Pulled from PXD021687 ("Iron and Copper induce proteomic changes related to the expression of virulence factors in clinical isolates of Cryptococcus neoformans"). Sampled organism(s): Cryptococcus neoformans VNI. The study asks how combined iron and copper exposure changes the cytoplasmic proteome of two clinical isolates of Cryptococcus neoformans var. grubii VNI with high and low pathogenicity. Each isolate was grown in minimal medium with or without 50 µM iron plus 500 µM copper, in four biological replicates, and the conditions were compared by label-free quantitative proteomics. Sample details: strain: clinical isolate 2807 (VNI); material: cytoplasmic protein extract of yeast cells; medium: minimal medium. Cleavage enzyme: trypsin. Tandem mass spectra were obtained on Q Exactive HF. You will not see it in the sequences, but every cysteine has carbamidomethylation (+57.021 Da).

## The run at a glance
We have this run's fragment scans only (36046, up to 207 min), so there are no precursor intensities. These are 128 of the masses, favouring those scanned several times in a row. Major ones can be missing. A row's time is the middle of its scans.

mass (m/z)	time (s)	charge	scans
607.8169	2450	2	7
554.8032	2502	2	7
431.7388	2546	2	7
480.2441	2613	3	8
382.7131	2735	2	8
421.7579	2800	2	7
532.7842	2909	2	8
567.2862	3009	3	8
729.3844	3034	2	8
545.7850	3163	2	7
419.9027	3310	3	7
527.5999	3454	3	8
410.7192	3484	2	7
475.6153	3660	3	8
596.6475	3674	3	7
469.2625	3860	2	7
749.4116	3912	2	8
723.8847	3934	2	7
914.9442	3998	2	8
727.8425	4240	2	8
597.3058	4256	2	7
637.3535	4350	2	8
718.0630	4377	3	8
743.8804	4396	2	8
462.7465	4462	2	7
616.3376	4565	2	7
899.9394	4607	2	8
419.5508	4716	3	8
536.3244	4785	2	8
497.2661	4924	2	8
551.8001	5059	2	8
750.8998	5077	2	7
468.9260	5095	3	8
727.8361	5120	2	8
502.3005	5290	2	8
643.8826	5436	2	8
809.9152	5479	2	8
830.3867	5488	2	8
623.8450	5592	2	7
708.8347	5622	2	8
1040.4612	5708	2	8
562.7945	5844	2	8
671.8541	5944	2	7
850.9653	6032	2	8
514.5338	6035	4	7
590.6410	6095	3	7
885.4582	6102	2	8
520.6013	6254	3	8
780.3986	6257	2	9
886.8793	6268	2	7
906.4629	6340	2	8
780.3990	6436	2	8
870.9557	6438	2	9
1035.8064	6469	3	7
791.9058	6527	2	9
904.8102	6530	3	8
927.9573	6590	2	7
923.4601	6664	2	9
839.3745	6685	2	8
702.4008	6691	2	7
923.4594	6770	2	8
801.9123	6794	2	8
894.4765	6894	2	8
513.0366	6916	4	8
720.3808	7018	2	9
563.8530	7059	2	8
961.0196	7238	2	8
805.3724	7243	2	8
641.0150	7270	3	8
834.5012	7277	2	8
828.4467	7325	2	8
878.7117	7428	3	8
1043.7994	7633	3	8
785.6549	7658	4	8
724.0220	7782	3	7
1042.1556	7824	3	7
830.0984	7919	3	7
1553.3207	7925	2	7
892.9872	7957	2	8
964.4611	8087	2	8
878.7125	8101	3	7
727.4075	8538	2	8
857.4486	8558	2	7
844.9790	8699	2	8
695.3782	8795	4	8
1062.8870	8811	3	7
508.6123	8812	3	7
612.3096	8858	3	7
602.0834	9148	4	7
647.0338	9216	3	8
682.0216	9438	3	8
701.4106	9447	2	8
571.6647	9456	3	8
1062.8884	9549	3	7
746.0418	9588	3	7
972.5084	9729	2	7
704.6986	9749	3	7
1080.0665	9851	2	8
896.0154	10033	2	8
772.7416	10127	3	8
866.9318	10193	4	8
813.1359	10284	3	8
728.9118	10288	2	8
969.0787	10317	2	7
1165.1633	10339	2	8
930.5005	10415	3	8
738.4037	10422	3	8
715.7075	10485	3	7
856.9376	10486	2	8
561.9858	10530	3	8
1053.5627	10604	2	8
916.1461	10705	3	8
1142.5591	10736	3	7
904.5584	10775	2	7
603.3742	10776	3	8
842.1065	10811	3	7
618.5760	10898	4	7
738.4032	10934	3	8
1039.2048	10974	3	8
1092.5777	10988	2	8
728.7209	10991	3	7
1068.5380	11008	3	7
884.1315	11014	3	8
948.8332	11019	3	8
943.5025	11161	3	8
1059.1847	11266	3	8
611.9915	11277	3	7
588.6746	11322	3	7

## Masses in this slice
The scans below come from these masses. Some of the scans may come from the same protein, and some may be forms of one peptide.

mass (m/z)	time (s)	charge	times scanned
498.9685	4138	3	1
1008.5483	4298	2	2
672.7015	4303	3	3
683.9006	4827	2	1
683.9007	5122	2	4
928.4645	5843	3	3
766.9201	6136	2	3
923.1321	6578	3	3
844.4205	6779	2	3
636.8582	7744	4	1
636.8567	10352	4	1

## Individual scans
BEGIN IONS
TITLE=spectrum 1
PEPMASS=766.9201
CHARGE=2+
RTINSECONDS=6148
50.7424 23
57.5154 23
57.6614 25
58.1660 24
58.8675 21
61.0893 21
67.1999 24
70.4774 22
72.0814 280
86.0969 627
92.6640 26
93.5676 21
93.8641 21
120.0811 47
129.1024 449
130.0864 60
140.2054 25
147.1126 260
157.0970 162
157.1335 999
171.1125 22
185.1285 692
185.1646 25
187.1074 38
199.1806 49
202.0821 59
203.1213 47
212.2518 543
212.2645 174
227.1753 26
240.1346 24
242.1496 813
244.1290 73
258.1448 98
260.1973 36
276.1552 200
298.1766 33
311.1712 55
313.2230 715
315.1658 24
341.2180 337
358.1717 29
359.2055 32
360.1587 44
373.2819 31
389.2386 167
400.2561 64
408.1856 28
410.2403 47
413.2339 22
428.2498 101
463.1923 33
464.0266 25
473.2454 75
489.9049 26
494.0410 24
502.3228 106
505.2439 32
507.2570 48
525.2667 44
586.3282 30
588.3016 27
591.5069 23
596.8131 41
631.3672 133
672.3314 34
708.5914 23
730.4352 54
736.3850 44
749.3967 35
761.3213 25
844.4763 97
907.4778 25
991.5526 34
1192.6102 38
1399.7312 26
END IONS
Rank 1: AIGVSNFNVELLEK, 0.99
From: Oxidoreductase (CNAG_03983, J9VH48)
Labelled peaks: V immonium at 72.0814; L/I immonium at 86.0969; F immonium at 120.0811; y1-H2O at 129.1024; y1-NH3 at 130.0864; y1 at 147.1126; internal-GV at 157.0970; a2 at 157.1335; internal-IG at 171.1125; b2 at 185.1285; internal-VS at 187.1074; internal-LL-CO at 199.1806; internal-SN at 202.0821; internal-LL at 227.1753; b3 at 242.1496; internal-GVS at 244.1290; y2-H2O at 258.1448; y2 at 276.1552; a4 at 313.2230; b4 at 341.2180; internal-GVSN at 358.1717; y3 at 389.2386; a5 at 400.2561; b5-H2O at 410.2403; b5 at 428.2498; internal-SNFN at 463.1923; y4 at 502.3228; b6-NH3 at 525.2667; y10-NH3 2+ at 588.3016; y10 2+ at 596.8131; y5 at 631.3672; b7-NH3 at 672.3314; y6 at 730.4352; y7 at 844.4763; y8 at 991.5526; y10 at 1192.6102

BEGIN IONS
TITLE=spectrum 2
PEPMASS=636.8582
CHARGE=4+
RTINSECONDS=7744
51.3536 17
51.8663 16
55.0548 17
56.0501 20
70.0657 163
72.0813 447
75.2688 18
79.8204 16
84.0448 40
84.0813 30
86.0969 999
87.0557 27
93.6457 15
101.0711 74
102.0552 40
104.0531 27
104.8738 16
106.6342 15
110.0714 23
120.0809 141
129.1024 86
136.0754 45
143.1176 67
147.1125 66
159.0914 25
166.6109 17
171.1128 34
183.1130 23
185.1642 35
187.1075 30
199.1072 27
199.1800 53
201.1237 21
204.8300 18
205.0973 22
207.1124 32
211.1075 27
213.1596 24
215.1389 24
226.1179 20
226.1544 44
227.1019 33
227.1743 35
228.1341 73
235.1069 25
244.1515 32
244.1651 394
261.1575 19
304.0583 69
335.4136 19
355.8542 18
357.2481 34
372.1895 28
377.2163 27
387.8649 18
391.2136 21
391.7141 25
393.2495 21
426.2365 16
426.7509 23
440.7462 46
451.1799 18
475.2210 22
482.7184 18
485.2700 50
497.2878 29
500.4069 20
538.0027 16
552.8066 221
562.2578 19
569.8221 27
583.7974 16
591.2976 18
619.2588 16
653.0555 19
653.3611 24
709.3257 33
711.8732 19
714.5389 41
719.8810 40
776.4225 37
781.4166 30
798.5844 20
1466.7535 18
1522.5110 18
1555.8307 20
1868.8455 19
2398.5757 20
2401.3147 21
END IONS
Rank 1: LNKEPAQVLINWAAHQGFAVIPK, 0.99
From: Oxidoreductase (CNAG_03983, J9VH48)
Labelled peaks: P immonium at 70.0657; V immonium at 72.0813; E-H2O immonium at 84.0448; K-NH3 immonium at 84.0813; L/I immonium at 86.0969; N immonium at 87.0557; Q immonium at 101.0711; E immonium at 102.0552; H immonium at 110.0714; F immonium at 120.0809; y1-H2O at 129.1024; internal-AV-CO at 143.1176; y1 at 147.1125; W immonium at 159.0914; internal-AV at 171.1128; internal-VL-CO at 185.1642; internal-EP-CO at 199.1072; internal-LI-CO at 199.1800; internal-GF at 205.0973; b2-NH3 at 211.1075; internal-VL at 213.1596; y2-H2O at 226.1544; internal-EP at 227.1019; internal-LI at 227.1743; b2 at 228.1341; y2 at 244.1651; y3 at 357.2481; internal-NKE at 372.1895; b7 2+ at 391.2136; internal-KEPA at 426.2365; b8 2+ at 440.7462; b4 at 485.2700; b9 2+ at 497.2878; y11 2+ at 569.8221; b6 at 653.3611; y13 2+ at 719.8810; y14 2+ at 776.4225; b7 at 781.4166

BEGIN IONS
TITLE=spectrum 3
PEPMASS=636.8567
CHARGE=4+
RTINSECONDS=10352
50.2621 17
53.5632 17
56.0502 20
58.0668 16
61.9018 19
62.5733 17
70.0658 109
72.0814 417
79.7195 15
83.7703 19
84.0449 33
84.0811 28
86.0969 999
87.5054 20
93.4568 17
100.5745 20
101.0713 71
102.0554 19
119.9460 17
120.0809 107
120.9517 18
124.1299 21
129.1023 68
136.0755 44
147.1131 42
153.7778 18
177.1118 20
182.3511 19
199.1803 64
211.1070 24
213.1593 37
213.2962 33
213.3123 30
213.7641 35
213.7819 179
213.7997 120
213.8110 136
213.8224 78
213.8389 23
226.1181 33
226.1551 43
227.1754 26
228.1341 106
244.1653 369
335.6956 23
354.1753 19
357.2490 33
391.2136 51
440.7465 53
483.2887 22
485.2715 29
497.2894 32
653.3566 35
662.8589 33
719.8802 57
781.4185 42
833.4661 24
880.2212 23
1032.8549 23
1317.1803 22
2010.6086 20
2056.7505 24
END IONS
Same precursor as scan 2, but 43 min later. Recurring here: that scan's b7, b7 2+, b8 2+, b9 2+, y1, y2, y3 and y13 2+.
Rank 1: LNKEPAQVLINWAAHQGFAVIPK, 0.99
From: Oxidoreductase (CNAG_03983, J9VH48)
Labelled peaks: P immonium at 70.0658; V immonium at 72.0814; E-H2O immonium at 84.0449; K-NH3 immonium at 84.0811; L/I immonium at 86.0969; Q immonium at 101.0713; E immonium at 102.0554; F immonium at 120.0809; y1-H2O at 129.1023; y1 at 147.1131; internal-LI-CO at 199.1803; b2-NH3 at 211.1070; internal-VL at 213.1593; y2-H2O at 226.1551; internal-LI at 227.1754; b2 at 228.1341; y2 at 244.1653; y3 at 357.2490; b7 2+ at 391.2136; b8 2+ at 440.7465; b4 at 485.2715; b9 2+ at 497.2894; b6 at 653.3566; y12 2+ at 662.8589; y13 2+ at 719.8802; b7 at 781.4185

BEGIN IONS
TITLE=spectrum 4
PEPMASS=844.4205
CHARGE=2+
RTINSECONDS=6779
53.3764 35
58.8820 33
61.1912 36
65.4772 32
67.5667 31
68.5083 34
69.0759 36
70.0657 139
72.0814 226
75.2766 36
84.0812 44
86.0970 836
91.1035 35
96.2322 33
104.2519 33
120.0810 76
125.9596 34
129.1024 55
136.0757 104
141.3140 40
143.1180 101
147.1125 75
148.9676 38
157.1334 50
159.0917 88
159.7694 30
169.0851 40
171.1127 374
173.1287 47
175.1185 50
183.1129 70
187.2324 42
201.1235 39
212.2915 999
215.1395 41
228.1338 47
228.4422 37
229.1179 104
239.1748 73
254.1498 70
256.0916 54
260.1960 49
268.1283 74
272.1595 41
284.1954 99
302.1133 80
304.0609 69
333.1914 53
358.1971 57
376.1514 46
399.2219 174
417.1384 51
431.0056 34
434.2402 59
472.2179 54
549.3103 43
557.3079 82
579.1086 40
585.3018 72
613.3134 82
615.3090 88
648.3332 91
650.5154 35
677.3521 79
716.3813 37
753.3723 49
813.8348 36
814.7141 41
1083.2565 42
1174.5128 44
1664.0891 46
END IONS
Rank 1: VAIDWDGPSVVDTWK, 0.99
From: Oxidoreductase (CNAG_03983, J9VH48)
Labelled peaks: P immonium at 70.0657; V immonium at 72.0814; K-NH3 immonium at 84.0812; L/I immonium at 86.0970; y1-H2O at 129.1024; a2 at 143.1180; y1 at 147.1125; W immonium at 159.0917; b2 at 171.1127; b3 at 284.1954; y2 at 333.1914; b4 at 399.2219; internal-DWD at 417.1384; y3 at 434.2402; a5 at 557.3079; b5 at 585.3018; y5 at 648.3332

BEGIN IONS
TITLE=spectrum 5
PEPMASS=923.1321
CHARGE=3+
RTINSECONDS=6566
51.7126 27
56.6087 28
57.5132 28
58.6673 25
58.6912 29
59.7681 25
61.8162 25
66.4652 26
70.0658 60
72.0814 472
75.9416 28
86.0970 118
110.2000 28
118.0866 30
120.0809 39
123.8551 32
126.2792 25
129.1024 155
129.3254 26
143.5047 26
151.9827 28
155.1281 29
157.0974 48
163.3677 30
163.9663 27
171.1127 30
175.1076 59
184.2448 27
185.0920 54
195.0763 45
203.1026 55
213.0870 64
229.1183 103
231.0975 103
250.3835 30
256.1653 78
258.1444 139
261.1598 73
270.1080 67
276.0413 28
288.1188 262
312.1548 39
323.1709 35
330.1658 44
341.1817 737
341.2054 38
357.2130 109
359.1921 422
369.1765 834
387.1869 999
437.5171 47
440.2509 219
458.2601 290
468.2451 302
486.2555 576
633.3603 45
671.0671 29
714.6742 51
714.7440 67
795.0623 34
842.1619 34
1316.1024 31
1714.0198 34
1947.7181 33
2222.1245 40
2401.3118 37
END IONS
Rank 1: ETGVVPTMNQIECHPSLIQPELFK, 0.60; or other, 0.40
From: Oxidoreductase (CNAG_03983, J9VH48), if the peptide is right
Labelled peaks: P immonium at 70.0658; V immonium at 72.0814; L/I immonium at 86.0970; F immonium at 120.0809; y1-H2O at 129.1024; internal-GV at 157.0974; internal-PS at 185.0920; a2 at 203.1026; b2-H2O at 213.0870; b2 at 231.0975; internal-GVV at 256.1653; internal-TGV at 258.1444; internal-LF at 261.1598; b3-H2O at 270.1080; b3 at 288.1188; internal-TGVV at 357.2130; a4 at 359.1921; b4-H2O at 369.1765; b4 at 387.1869; a5 at 458.2601; b5-H2O at 468.2451; b5 at 486.2555; y5 at 633.3603

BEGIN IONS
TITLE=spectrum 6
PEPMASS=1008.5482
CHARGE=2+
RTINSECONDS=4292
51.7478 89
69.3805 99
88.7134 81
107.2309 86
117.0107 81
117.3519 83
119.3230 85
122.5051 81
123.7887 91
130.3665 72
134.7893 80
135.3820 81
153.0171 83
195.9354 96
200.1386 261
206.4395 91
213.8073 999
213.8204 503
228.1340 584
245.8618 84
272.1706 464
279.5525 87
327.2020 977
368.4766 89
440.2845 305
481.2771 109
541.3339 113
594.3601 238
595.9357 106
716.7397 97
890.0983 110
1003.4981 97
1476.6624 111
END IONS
Rank 1: NIVITAYSPLGNNTTGKPR, 0.90
From: Oxidoreductase (CNAG_03983, J9VH48)
Labelled peaks: a2 at 200.1386; b2 at 228.1340; y2 at 272.1706; b3 at 327.2020; b4 at 440.2845; b5 at 541.3339; b6-H2O at 594.3601

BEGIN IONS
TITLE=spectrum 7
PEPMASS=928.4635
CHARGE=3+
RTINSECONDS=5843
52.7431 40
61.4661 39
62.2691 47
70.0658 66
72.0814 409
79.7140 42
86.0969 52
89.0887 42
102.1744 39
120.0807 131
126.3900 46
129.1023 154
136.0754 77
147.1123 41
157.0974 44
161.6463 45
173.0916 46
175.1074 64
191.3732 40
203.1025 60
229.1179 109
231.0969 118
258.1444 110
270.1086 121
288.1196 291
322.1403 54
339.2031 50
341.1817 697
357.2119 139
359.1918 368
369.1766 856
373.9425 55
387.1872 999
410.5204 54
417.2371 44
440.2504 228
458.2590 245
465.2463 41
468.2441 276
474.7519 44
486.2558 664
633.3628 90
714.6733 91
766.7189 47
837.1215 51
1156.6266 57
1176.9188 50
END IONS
Rank 1: ETGVVPTM(ox)NQIECHPSLIQPELFK, 0.90
From: Oxidoreductase (CNAG_03983, J9VH48)
Labelled peaks: P immonium at 70.0658; V immonium at 72.0814; L/I immonium at 86.0969; F immonium at 120.0807; y1-H2O at 129.1023; y1 at 147.1123; internal-GV at 157.0974; a2 at 203.1025; b2 at 231.0969; internal-TGV at 258.1444; b3-H2O at 270.1086; b3 at 288.1196; internal-IQP at 339.2031; internal-TGVV at 357.2119; a4 at 359.1918; b4-H2O at 369.1766; b4 at 387.1872; a5 at 458.2590; b5-H2O at 468.2441; b5 at 486.2558; y5 at 633.3628

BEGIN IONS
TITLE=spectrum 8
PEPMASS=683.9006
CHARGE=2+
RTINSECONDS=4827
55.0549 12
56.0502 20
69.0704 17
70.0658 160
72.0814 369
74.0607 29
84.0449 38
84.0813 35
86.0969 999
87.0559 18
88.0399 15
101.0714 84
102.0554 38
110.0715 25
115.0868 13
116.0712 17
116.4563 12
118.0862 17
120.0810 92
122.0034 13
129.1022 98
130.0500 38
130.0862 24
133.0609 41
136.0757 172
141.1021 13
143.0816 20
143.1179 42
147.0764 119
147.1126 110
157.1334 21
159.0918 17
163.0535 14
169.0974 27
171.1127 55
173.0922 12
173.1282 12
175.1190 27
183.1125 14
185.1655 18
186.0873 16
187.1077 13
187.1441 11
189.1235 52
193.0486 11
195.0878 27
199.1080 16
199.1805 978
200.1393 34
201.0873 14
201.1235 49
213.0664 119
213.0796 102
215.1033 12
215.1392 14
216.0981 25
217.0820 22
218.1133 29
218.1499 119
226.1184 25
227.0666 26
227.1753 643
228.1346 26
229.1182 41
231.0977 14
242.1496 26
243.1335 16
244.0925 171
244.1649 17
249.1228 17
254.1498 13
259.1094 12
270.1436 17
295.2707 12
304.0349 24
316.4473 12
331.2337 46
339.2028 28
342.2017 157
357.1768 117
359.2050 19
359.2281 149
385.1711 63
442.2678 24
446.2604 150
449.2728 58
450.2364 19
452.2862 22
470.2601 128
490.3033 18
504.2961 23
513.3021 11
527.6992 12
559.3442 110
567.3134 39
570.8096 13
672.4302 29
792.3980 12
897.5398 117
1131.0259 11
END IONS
Rank 1: IIDQPQIIDIAK, 0.99
From: Oxidoreductase (CNAG_03983, J9VH48)
Labelled peaks: P immonium at 70.0658; Q-NH3 immonium at 84.0449; K-NH3 immonium at 84.0813; L/I immonium at 86.0969; D immonium at 88.0399; Q immonium at 101.0714; y1-H2O at 129.1022; y1-NH3 at 130.0862; y1 at 147.1126; a2 at 199.1805; y2-H2O at 200.1393; y2-NH3 at 201.1235; internal-DQ-CO at 216.0981; y2 at 218.1499; internal-QP at 226.1184; b2 at 227.1753; internal-ID at 229.1182; internal-QI at 242.1496; internal-DQ at 244.0925; y3 at 331.2337; internal-PQI at 339.2028; b3 at 342.2017; internal-IDQ at 357.1768; a4 at 442.2678; y4 at 446.2604; y8 2+ at 449.2728; internal-PQII at 452.2862; b4 at 470.2601; y9-H2O 2+ at 504.2961; y9 2+ at 513.3021; y5 at 559.3442; b5 at 567.3134; y6 at 672.4302; y8 at 897.5398

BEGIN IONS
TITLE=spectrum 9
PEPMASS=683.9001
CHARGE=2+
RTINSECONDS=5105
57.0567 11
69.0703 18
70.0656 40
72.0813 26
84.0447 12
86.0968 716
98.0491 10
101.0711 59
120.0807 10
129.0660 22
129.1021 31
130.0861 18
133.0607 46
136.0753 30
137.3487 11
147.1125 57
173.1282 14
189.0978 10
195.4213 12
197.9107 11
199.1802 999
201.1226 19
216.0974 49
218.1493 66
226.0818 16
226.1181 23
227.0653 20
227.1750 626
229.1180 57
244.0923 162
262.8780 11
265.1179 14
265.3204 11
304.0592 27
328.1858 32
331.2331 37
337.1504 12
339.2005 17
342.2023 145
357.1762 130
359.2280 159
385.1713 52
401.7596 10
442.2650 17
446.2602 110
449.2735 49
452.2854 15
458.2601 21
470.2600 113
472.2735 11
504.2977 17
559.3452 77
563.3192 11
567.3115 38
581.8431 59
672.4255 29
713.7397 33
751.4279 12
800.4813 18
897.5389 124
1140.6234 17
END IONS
The same precursor as scan 8, but 5 min later. Recurring here: scan 8's y1, y2, y3, y4, y5, y6, y8 and y8 2+.
Rank 1: IIDQPQIIDIAK, 0.99
From: Oxidoreductase (CNAG_03983, J9VH48)
Labelled peaks: P immonium at 70.0656; Q-NH3 immonium at 84.0447; L/I immonium at 86.0968; Q immonium at 101.0711; y1-H2O at 129.1021; y1-NH3 at 130.0861; y1 at 147.1125; a2 at 199.1802; y2-NH3 at 201.1226; internal-DQ-CO at 216.0974; y2 at 218.1493; internal-QP at 226.1181; b2 at 227.1750; internal-ID at 229.1180; internal-DQ at 244.0923; y3 at 331.2331; internal-PQI at 339.2005; b3 at 342.2023; internal-IDQ at 357.1762; a4 at 442.2650; y4 at 446.2602; y8 2+ at 449.2735; internal-PQII at 452.2854; b4 at 470.2600; y9-H2O 2+ at 504.2977; y5 at 559.3452; b5 at 567.3115; y6 at 672.4255; y7 at 800.4813; y8 at 897.5389; y10 at 1140.6234

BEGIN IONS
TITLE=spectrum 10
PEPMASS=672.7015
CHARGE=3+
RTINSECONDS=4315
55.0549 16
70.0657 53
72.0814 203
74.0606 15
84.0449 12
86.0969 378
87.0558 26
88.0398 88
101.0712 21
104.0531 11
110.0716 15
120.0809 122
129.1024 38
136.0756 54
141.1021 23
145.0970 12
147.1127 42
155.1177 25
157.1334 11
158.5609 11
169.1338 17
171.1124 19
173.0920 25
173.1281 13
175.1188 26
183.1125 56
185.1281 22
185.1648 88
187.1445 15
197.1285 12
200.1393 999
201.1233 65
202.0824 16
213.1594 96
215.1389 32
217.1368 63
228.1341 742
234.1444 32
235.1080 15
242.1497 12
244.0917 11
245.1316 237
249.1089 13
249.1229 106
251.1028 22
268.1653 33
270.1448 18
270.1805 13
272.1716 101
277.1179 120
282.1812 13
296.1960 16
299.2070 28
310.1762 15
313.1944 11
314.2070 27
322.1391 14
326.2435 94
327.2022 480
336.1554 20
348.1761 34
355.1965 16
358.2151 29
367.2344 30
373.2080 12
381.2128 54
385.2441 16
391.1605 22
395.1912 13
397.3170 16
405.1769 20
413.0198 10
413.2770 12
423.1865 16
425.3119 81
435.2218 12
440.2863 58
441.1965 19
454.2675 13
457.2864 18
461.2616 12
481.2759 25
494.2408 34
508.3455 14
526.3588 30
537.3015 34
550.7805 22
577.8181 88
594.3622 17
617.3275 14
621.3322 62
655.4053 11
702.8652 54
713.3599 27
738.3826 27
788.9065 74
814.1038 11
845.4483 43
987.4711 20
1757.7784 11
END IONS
Same neutral mass as scan 6, at another charge and at about the same time. The peaks in common include that scan's b2, b3, b4 and y2.
Rank 1: NIVITAYSPLGNNTTGKPR, 0.99
From: Oxidoreductase (CNAG_03983, J9VH48)
Labelled peaks: P immonium at 70.0657; V immonium at 72.0814; T immonium at 74.0606; L/I immonium at 86.0969; a1 at 87.0558; Y immonium at 136.0756; internal-TA-CO at 145.0970; internal-LG at 171.1124; internal-TA at 173.0920; y1 at 175.1188; internal-IV-CO at 185.1648; internal-IT-CO at 187.1445; internal-IT-H2O at 197.1285; a2 at 200.1393; internal-IV at 213.1594; internal-IT at 215.1389; b2 at 228.1341; internal-AY at 235.1080; internal-YS at 251.1028; internal-PLG at 268.1653; y2 at 272.1716; internal-VIT-H2O at 296.1960; a3 at 299.2070; b3-NH3 at 310.1762; internal-VIT at 314.2070; internal-AYS at 322.1391; internal-IVI at 326.2435; b3 at 327.2022; internal-TAY at 336.1554; internal-SPLG at 355.1965; internal-VITA at 385.2441; internal-TAYS at 423.1865; b4 at 440.2863; y4 at 457.2864; y11 2+ at 577.8181; b6-H2O at 594.3622; y12 2+ at 621.3322; y13 2+ at 702.8652; y14 2+ at 738.3826; y15 2+ at 788.9065; y16 2+ at 845.4483

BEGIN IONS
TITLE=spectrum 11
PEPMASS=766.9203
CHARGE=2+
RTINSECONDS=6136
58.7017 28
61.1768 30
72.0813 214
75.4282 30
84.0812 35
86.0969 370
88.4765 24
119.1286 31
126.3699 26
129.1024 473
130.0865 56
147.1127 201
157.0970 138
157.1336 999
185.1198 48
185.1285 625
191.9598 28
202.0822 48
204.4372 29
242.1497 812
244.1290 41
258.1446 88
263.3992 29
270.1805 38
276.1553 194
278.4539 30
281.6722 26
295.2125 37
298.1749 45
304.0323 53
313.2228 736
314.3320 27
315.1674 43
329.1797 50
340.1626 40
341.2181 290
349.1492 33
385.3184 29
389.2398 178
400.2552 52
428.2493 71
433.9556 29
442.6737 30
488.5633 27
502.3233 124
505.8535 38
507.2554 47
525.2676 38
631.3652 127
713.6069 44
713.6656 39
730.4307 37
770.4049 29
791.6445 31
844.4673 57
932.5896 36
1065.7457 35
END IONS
The same precursor as scan 1 and at about the same time. The peaks in common include that scan's b4, b5, y1, y2, y3, y4, y5 and y6.
Rank 1: AIGVSNFNVELLEK, 0.99
From: Oxidoreductase (CNAG_03983, J9VH48)
Labelled peaks: V immonium at 72.0813; K-NH3 immonium at 84.0812; L/I immonium at 86.0969; y1-H2O at 129.1024; y1-NH3 at 130.0865; y1 at 147.1127; internal-GV at 157.0970; a2 at 157.1336; b2 at 185.1285; internal-SN at 202.0822; b3 at 242.1497; internal-GVS at 244.1290; y2-H2O at 258.1446; internal-IGV at 270.1805; y2 at 276.1553; a4 at 313.2228; b4 at 341.2181; internal-SNF at 349.1492; y3 at 389.2398; a5 at 400.2552; b5 at 428.2493; y4 at 502.3233; b6-NH3 at 525.2676; y5 at 631.3652; y6 at 730.4307

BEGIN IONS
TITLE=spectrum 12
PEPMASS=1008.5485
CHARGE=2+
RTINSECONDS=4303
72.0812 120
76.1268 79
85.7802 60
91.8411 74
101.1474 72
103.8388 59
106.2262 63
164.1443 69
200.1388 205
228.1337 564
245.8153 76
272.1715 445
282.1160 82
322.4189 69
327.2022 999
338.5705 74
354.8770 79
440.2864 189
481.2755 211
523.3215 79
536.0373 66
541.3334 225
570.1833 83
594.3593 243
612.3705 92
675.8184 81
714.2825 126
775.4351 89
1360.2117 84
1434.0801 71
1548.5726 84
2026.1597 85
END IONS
The same neutral mass as scan 10, in a different charge state and at about the same time. Recurring here: scan 10's b2, b3, b4 and y2.
Rank 1: NIVITAYSPLGNNTTGKPR, 0.90
From: Oxidoreductase (CNAG_03983, J9VH48)
Labelled peaks: V immonium at 72.0812; a2 at 200.1388; b2 at 228.1337; y2 at 272.1715; b3 at 327.2022; b4 at 440.2864; b5-H2O at 523.3215; b5 at 541.3334; b6-H2O at 594.3593; b6 at 612.3705; b7 at 775.4351

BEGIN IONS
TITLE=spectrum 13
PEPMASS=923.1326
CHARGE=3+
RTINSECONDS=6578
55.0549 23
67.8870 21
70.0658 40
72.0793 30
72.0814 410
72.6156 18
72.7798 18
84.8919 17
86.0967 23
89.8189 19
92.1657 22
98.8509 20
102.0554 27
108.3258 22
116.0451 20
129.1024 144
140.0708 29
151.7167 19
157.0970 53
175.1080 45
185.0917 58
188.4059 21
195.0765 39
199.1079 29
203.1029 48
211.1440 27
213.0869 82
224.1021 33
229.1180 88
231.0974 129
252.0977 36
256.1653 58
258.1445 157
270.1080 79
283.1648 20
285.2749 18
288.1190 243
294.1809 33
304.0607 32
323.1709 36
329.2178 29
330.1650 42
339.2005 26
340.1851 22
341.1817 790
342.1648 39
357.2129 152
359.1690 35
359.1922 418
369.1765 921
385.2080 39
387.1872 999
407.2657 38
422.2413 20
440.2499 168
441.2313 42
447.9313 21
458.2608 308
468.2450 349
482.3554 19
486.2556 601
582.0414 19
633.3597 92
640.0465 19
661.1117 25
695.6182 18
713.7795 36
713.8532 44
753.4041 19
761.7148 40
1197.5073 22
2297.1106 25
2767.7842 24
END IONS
Against scan 7, this peptide measures about 15.99 Da lighter. Shared peaks include scan 7's b2, b3, b4, b5 and y5.
Rank 1: ETGVVPTMNQIECHPSLIQPELFK, 0.90
From: Oxidoreductase (CNAG_03983, J9VH48)
Labelled peaks: P immonium at 70.0658; V immonium at 72.0814; L/I immonium at 86.0967; a1 at 102.0554; y1-H2O at 129.1024; internal-GV at 157.0970; internal-PS at 185.0917; internal-PT at 199.1079; a2 at 203.1029; b2-H2O at 213.0869; b2 at 231.0974; internal-GVV at 256.1653; internal-TGV at 258.1445; b3-H2O at 270.1080; b3 at 288.1190; y2 at 294.1809; internal-IQP at 339.2005; internal-PEL at 340.1851; internal-TGVV at 357.2129; a4 at 359.1922; b4-H2O at 369.1765; b4 at 387.1872; y3 at 407.2657; a5 at 458.2608; b5-H2O at 468.2450; b5 at 486.2556; y5 at 633.3597

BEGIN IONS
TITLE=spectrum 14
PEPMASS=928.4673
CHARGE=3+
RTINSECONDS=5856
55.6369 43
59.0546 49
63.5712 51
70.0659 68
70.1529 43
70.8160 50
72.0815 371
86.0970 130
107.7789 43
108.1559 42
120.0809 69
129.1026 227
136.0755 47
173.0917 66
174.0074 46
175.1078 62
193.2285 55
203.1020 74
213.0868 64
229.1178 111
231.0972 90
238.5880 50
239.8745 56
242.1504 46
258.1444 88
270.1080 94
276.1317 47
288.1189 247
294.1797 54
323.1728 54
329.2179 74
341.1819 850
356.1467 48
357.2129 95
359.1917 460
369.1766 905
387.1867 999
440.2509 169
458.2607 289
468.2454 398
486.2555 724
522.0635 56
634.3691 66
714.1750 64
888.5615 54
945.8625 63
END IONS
Same precursor as scan 7 and at about the same time. Recurring here: that scan's b2, b3, b4 and b5.
Rank 1: ETGVVPTM(ox)NQIECHPSLIQPELFK, 0.60; or other, 0.40
From: Oxidoreductase (CNAG_03983, J9VH48), if the peptide is right
Labelled peaks: P immonium at 70.0659; V immonium at 72.0815; L/I immonium at 86.0970; F immonium at 120.0809; y1-H2O at 129.1026; a2 at 203.1020; b2-H2O at 213.0868; b2 at 231.0972; internal-QI at 242.1504; internal-TGV at 258.1444; b3-H2O at 270.1080; b3 at 288.1189; y2 at 294.1797; internal-TGVV at 357.2129; a4 at 359.1917; b4-H2O at 369.1766; b4 at 387.1867; a5 at 458.2607; b5-H2O at 468.2454; b5 at 486.2555

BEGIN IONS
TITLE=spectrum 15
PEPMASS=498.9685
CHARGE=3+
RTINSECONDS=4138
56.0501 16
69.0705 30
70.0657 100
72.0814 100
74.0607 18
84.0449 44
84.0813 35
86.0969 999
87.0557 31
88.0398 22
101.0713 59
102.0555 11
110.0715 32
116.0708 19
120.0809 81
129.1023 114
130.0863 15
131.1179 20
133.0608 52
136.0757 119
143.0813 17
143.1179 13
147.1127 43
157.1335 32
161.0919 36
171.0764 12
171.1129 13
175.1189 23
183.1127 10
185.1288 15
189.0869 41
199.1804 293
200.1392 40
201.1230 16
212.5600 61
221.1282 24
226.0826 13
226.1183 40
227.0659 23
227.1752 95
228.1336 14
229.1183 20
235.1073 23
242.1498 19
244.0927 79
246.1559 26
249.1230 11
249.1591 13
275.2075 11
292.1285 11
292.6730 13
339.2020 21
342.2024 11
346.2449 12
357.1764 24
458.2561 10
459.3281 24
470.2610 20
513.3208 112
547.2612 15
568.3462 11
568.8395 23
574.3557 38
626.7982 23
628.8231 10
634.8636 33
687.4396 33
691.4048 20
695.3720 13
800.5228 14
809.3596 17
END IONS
Compared with scan 8, the neutral mass is about 128.10 Da heavier. Recurring here: that scan's b2, b3, b4 and y1. Shifted by that mass: scan 8's y2 to 346.2449 (y3 here), y3 to 459.3281 (y4 here), y4 to 574.3557 (y5 here), y5 to 687.4396 (y6 here), y6 to 800.5228 (y7 here).
Rank 1: IIDQPQIIDIAKK, 0.99
From: Oxidoreductase (CNAG_03983, J9VH48)
Labelled peaks: P immonium at 70.0657; y1 2+ at 74.0607; Q-NH3 immonium at 84.0449; K-NH3 immonium at 84.0813; L/I immonium at 86.0969; D immonium at 88.0398; Q immonium at 101.0713; y1-H2O at 129.1023; y1-NH3 at 130.0863; y1 at 147.1127; internal-IA-CO at 157.1335; internal-IA at 185.1288; a2 at 199.1804; internal-AK at 200.1392; internal-ID-CO at 201.1230; internal-QP at 226.1183; b2 at 227.1752; internal-ID at 229.1183; internal-QI at 242.1498; internal-DQ at 244.0927; y2 at 275.2075; internal-PQI at 339.2020; b3 at 342.2024; y3 at 346.2449; internal-IDQ at 357.1764; y4 at 459.3281; b4 at 470.2610; y9 2+ at 513.3208; y10-H2O 2+ at 568.3462; y10-NH3 2+ at 568.8395; y5 at 574.3557; y11 2+ at 634.8636; y6 at 687.4396; y12 2+ at 691.4048; b6 at 695.3720; y7 at 800.5228

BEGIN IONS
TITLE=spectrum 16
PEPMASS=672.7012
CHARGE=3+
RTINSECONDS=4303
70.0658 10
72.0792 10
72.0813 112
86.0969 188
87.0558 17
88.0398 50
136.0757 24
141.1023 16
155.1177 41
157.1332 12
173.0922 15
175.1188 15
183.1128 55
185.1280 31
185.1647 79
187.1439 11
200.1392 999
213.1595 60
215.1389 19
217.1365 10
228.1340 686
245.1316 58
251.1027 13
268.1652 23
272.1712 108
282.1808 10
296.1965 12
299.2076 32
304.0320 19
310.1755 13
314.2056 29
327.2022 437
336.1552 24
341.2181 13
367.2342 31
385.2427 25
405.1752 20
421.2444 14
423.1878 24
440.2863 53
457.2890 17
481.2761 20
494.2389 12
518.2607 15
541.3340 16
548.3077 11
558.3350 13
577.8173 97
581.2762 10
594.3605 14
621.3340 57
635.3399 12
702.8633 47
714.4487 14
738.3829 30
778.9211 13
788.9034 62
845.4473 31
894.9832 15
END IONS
The same neutral mass as scan 6, in a different charge state and at about the same time. Shared peaks include that scan's b2, b3, b4, b5 and y2.
Rank 1: NIVITAYSPLGNNTTGKPR, 0.99
From: Oxidoreductase (CNAG_03983, J9VH48)
Labelled peaks: P immonium at 70.0658; V immonium at 72.0813; L/I immonium at 86.0969; a1 at 87.0558; Y immonium at 136.0757; internal-TA at 173.0922; y1 at 175.1188; internal-IV-CO at 185.1647; internal-IT-CO at 187.1439; a2 at 200.1392; internal-IV at 213.1595; internal-IT at 215.1389; b2 at 228.1340; internal-YS at 251.1027; internal-PLG at 268.1652; y2 at 272.1712; internal-VIT-H2O at 296.1965; a3 at 299.2076; b3-NH3 at 310.1755; internal-VIT at 314.2056; b3 at 327.2022; internal-TAY at 336.1552; internal-VITA at 385.2427; internal-TAYS at 423.1878; b4 at 440.2863; y4 at 457.2890; b5 at 541.3340; y5 at 558.3350; y11 2+ at 577.8173; b6-H2O at 594.3605; y12 2+ at 621.3340; y13 2+ at 702.8633; y14 2+ at 738.3829; y15 2+ at 788.9034; y16 2+ at 845.4473; y17 2+ at 894.9832

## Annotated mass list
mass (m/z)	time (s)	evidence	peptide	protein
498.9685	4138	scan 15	IIDQPQIIDIAKK	Oxidoreductase (J9VH48)
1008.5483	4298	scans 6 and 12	NIVITAYSPLGNNTTGKPR	Oxidoreductase (J9VH48)
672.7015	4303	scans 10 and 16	NIVITAYSPLGNNTTGKPR	Oxidoreductase (J9VH48)
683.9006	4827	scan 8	IIDQPQIIDIAK	Oxidoreductase (J9VH48)
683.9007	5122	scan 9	IIDQPQIIDIAK	Oxidoreductase (J9VH48)
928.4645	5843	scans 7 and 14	ETGVVPTM(ox)NQIECHPSLIQPELFK	Oxidoreductase (J9VH48)
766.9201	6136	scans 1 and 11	AIGVSNFNVELLEK	Oxidoreductase (J9VH48)
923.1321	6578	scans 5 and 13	ETGVVPTMNQIECHPSLIQPELFK	Oxidoreductase (J9VH48)
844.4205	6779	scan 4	VAIDWDGPSVVDTWK	Oxidoreductase (J9VH48)
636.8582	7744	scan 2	LNKEPAQVLINWAAHQGFAVIPK	Oxidoreductase (J9VH48)
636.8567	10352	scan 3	LNKEPAQVLINWAAHQGFAVIPK	Oxidoreductase (J9VH48)

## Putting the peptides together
- Scans 1, 2, 3, 4, 6, 7, 8, 9, 10, 11, 12, 13, 15 and 16: 7 peptides of Oxidoreductase (CNAG_03983, J9VH48). These scans cover residues 129-143, 157-170, 174-197 and 203-257 of its 319 residues. Scans 5 and 14 may belong here too.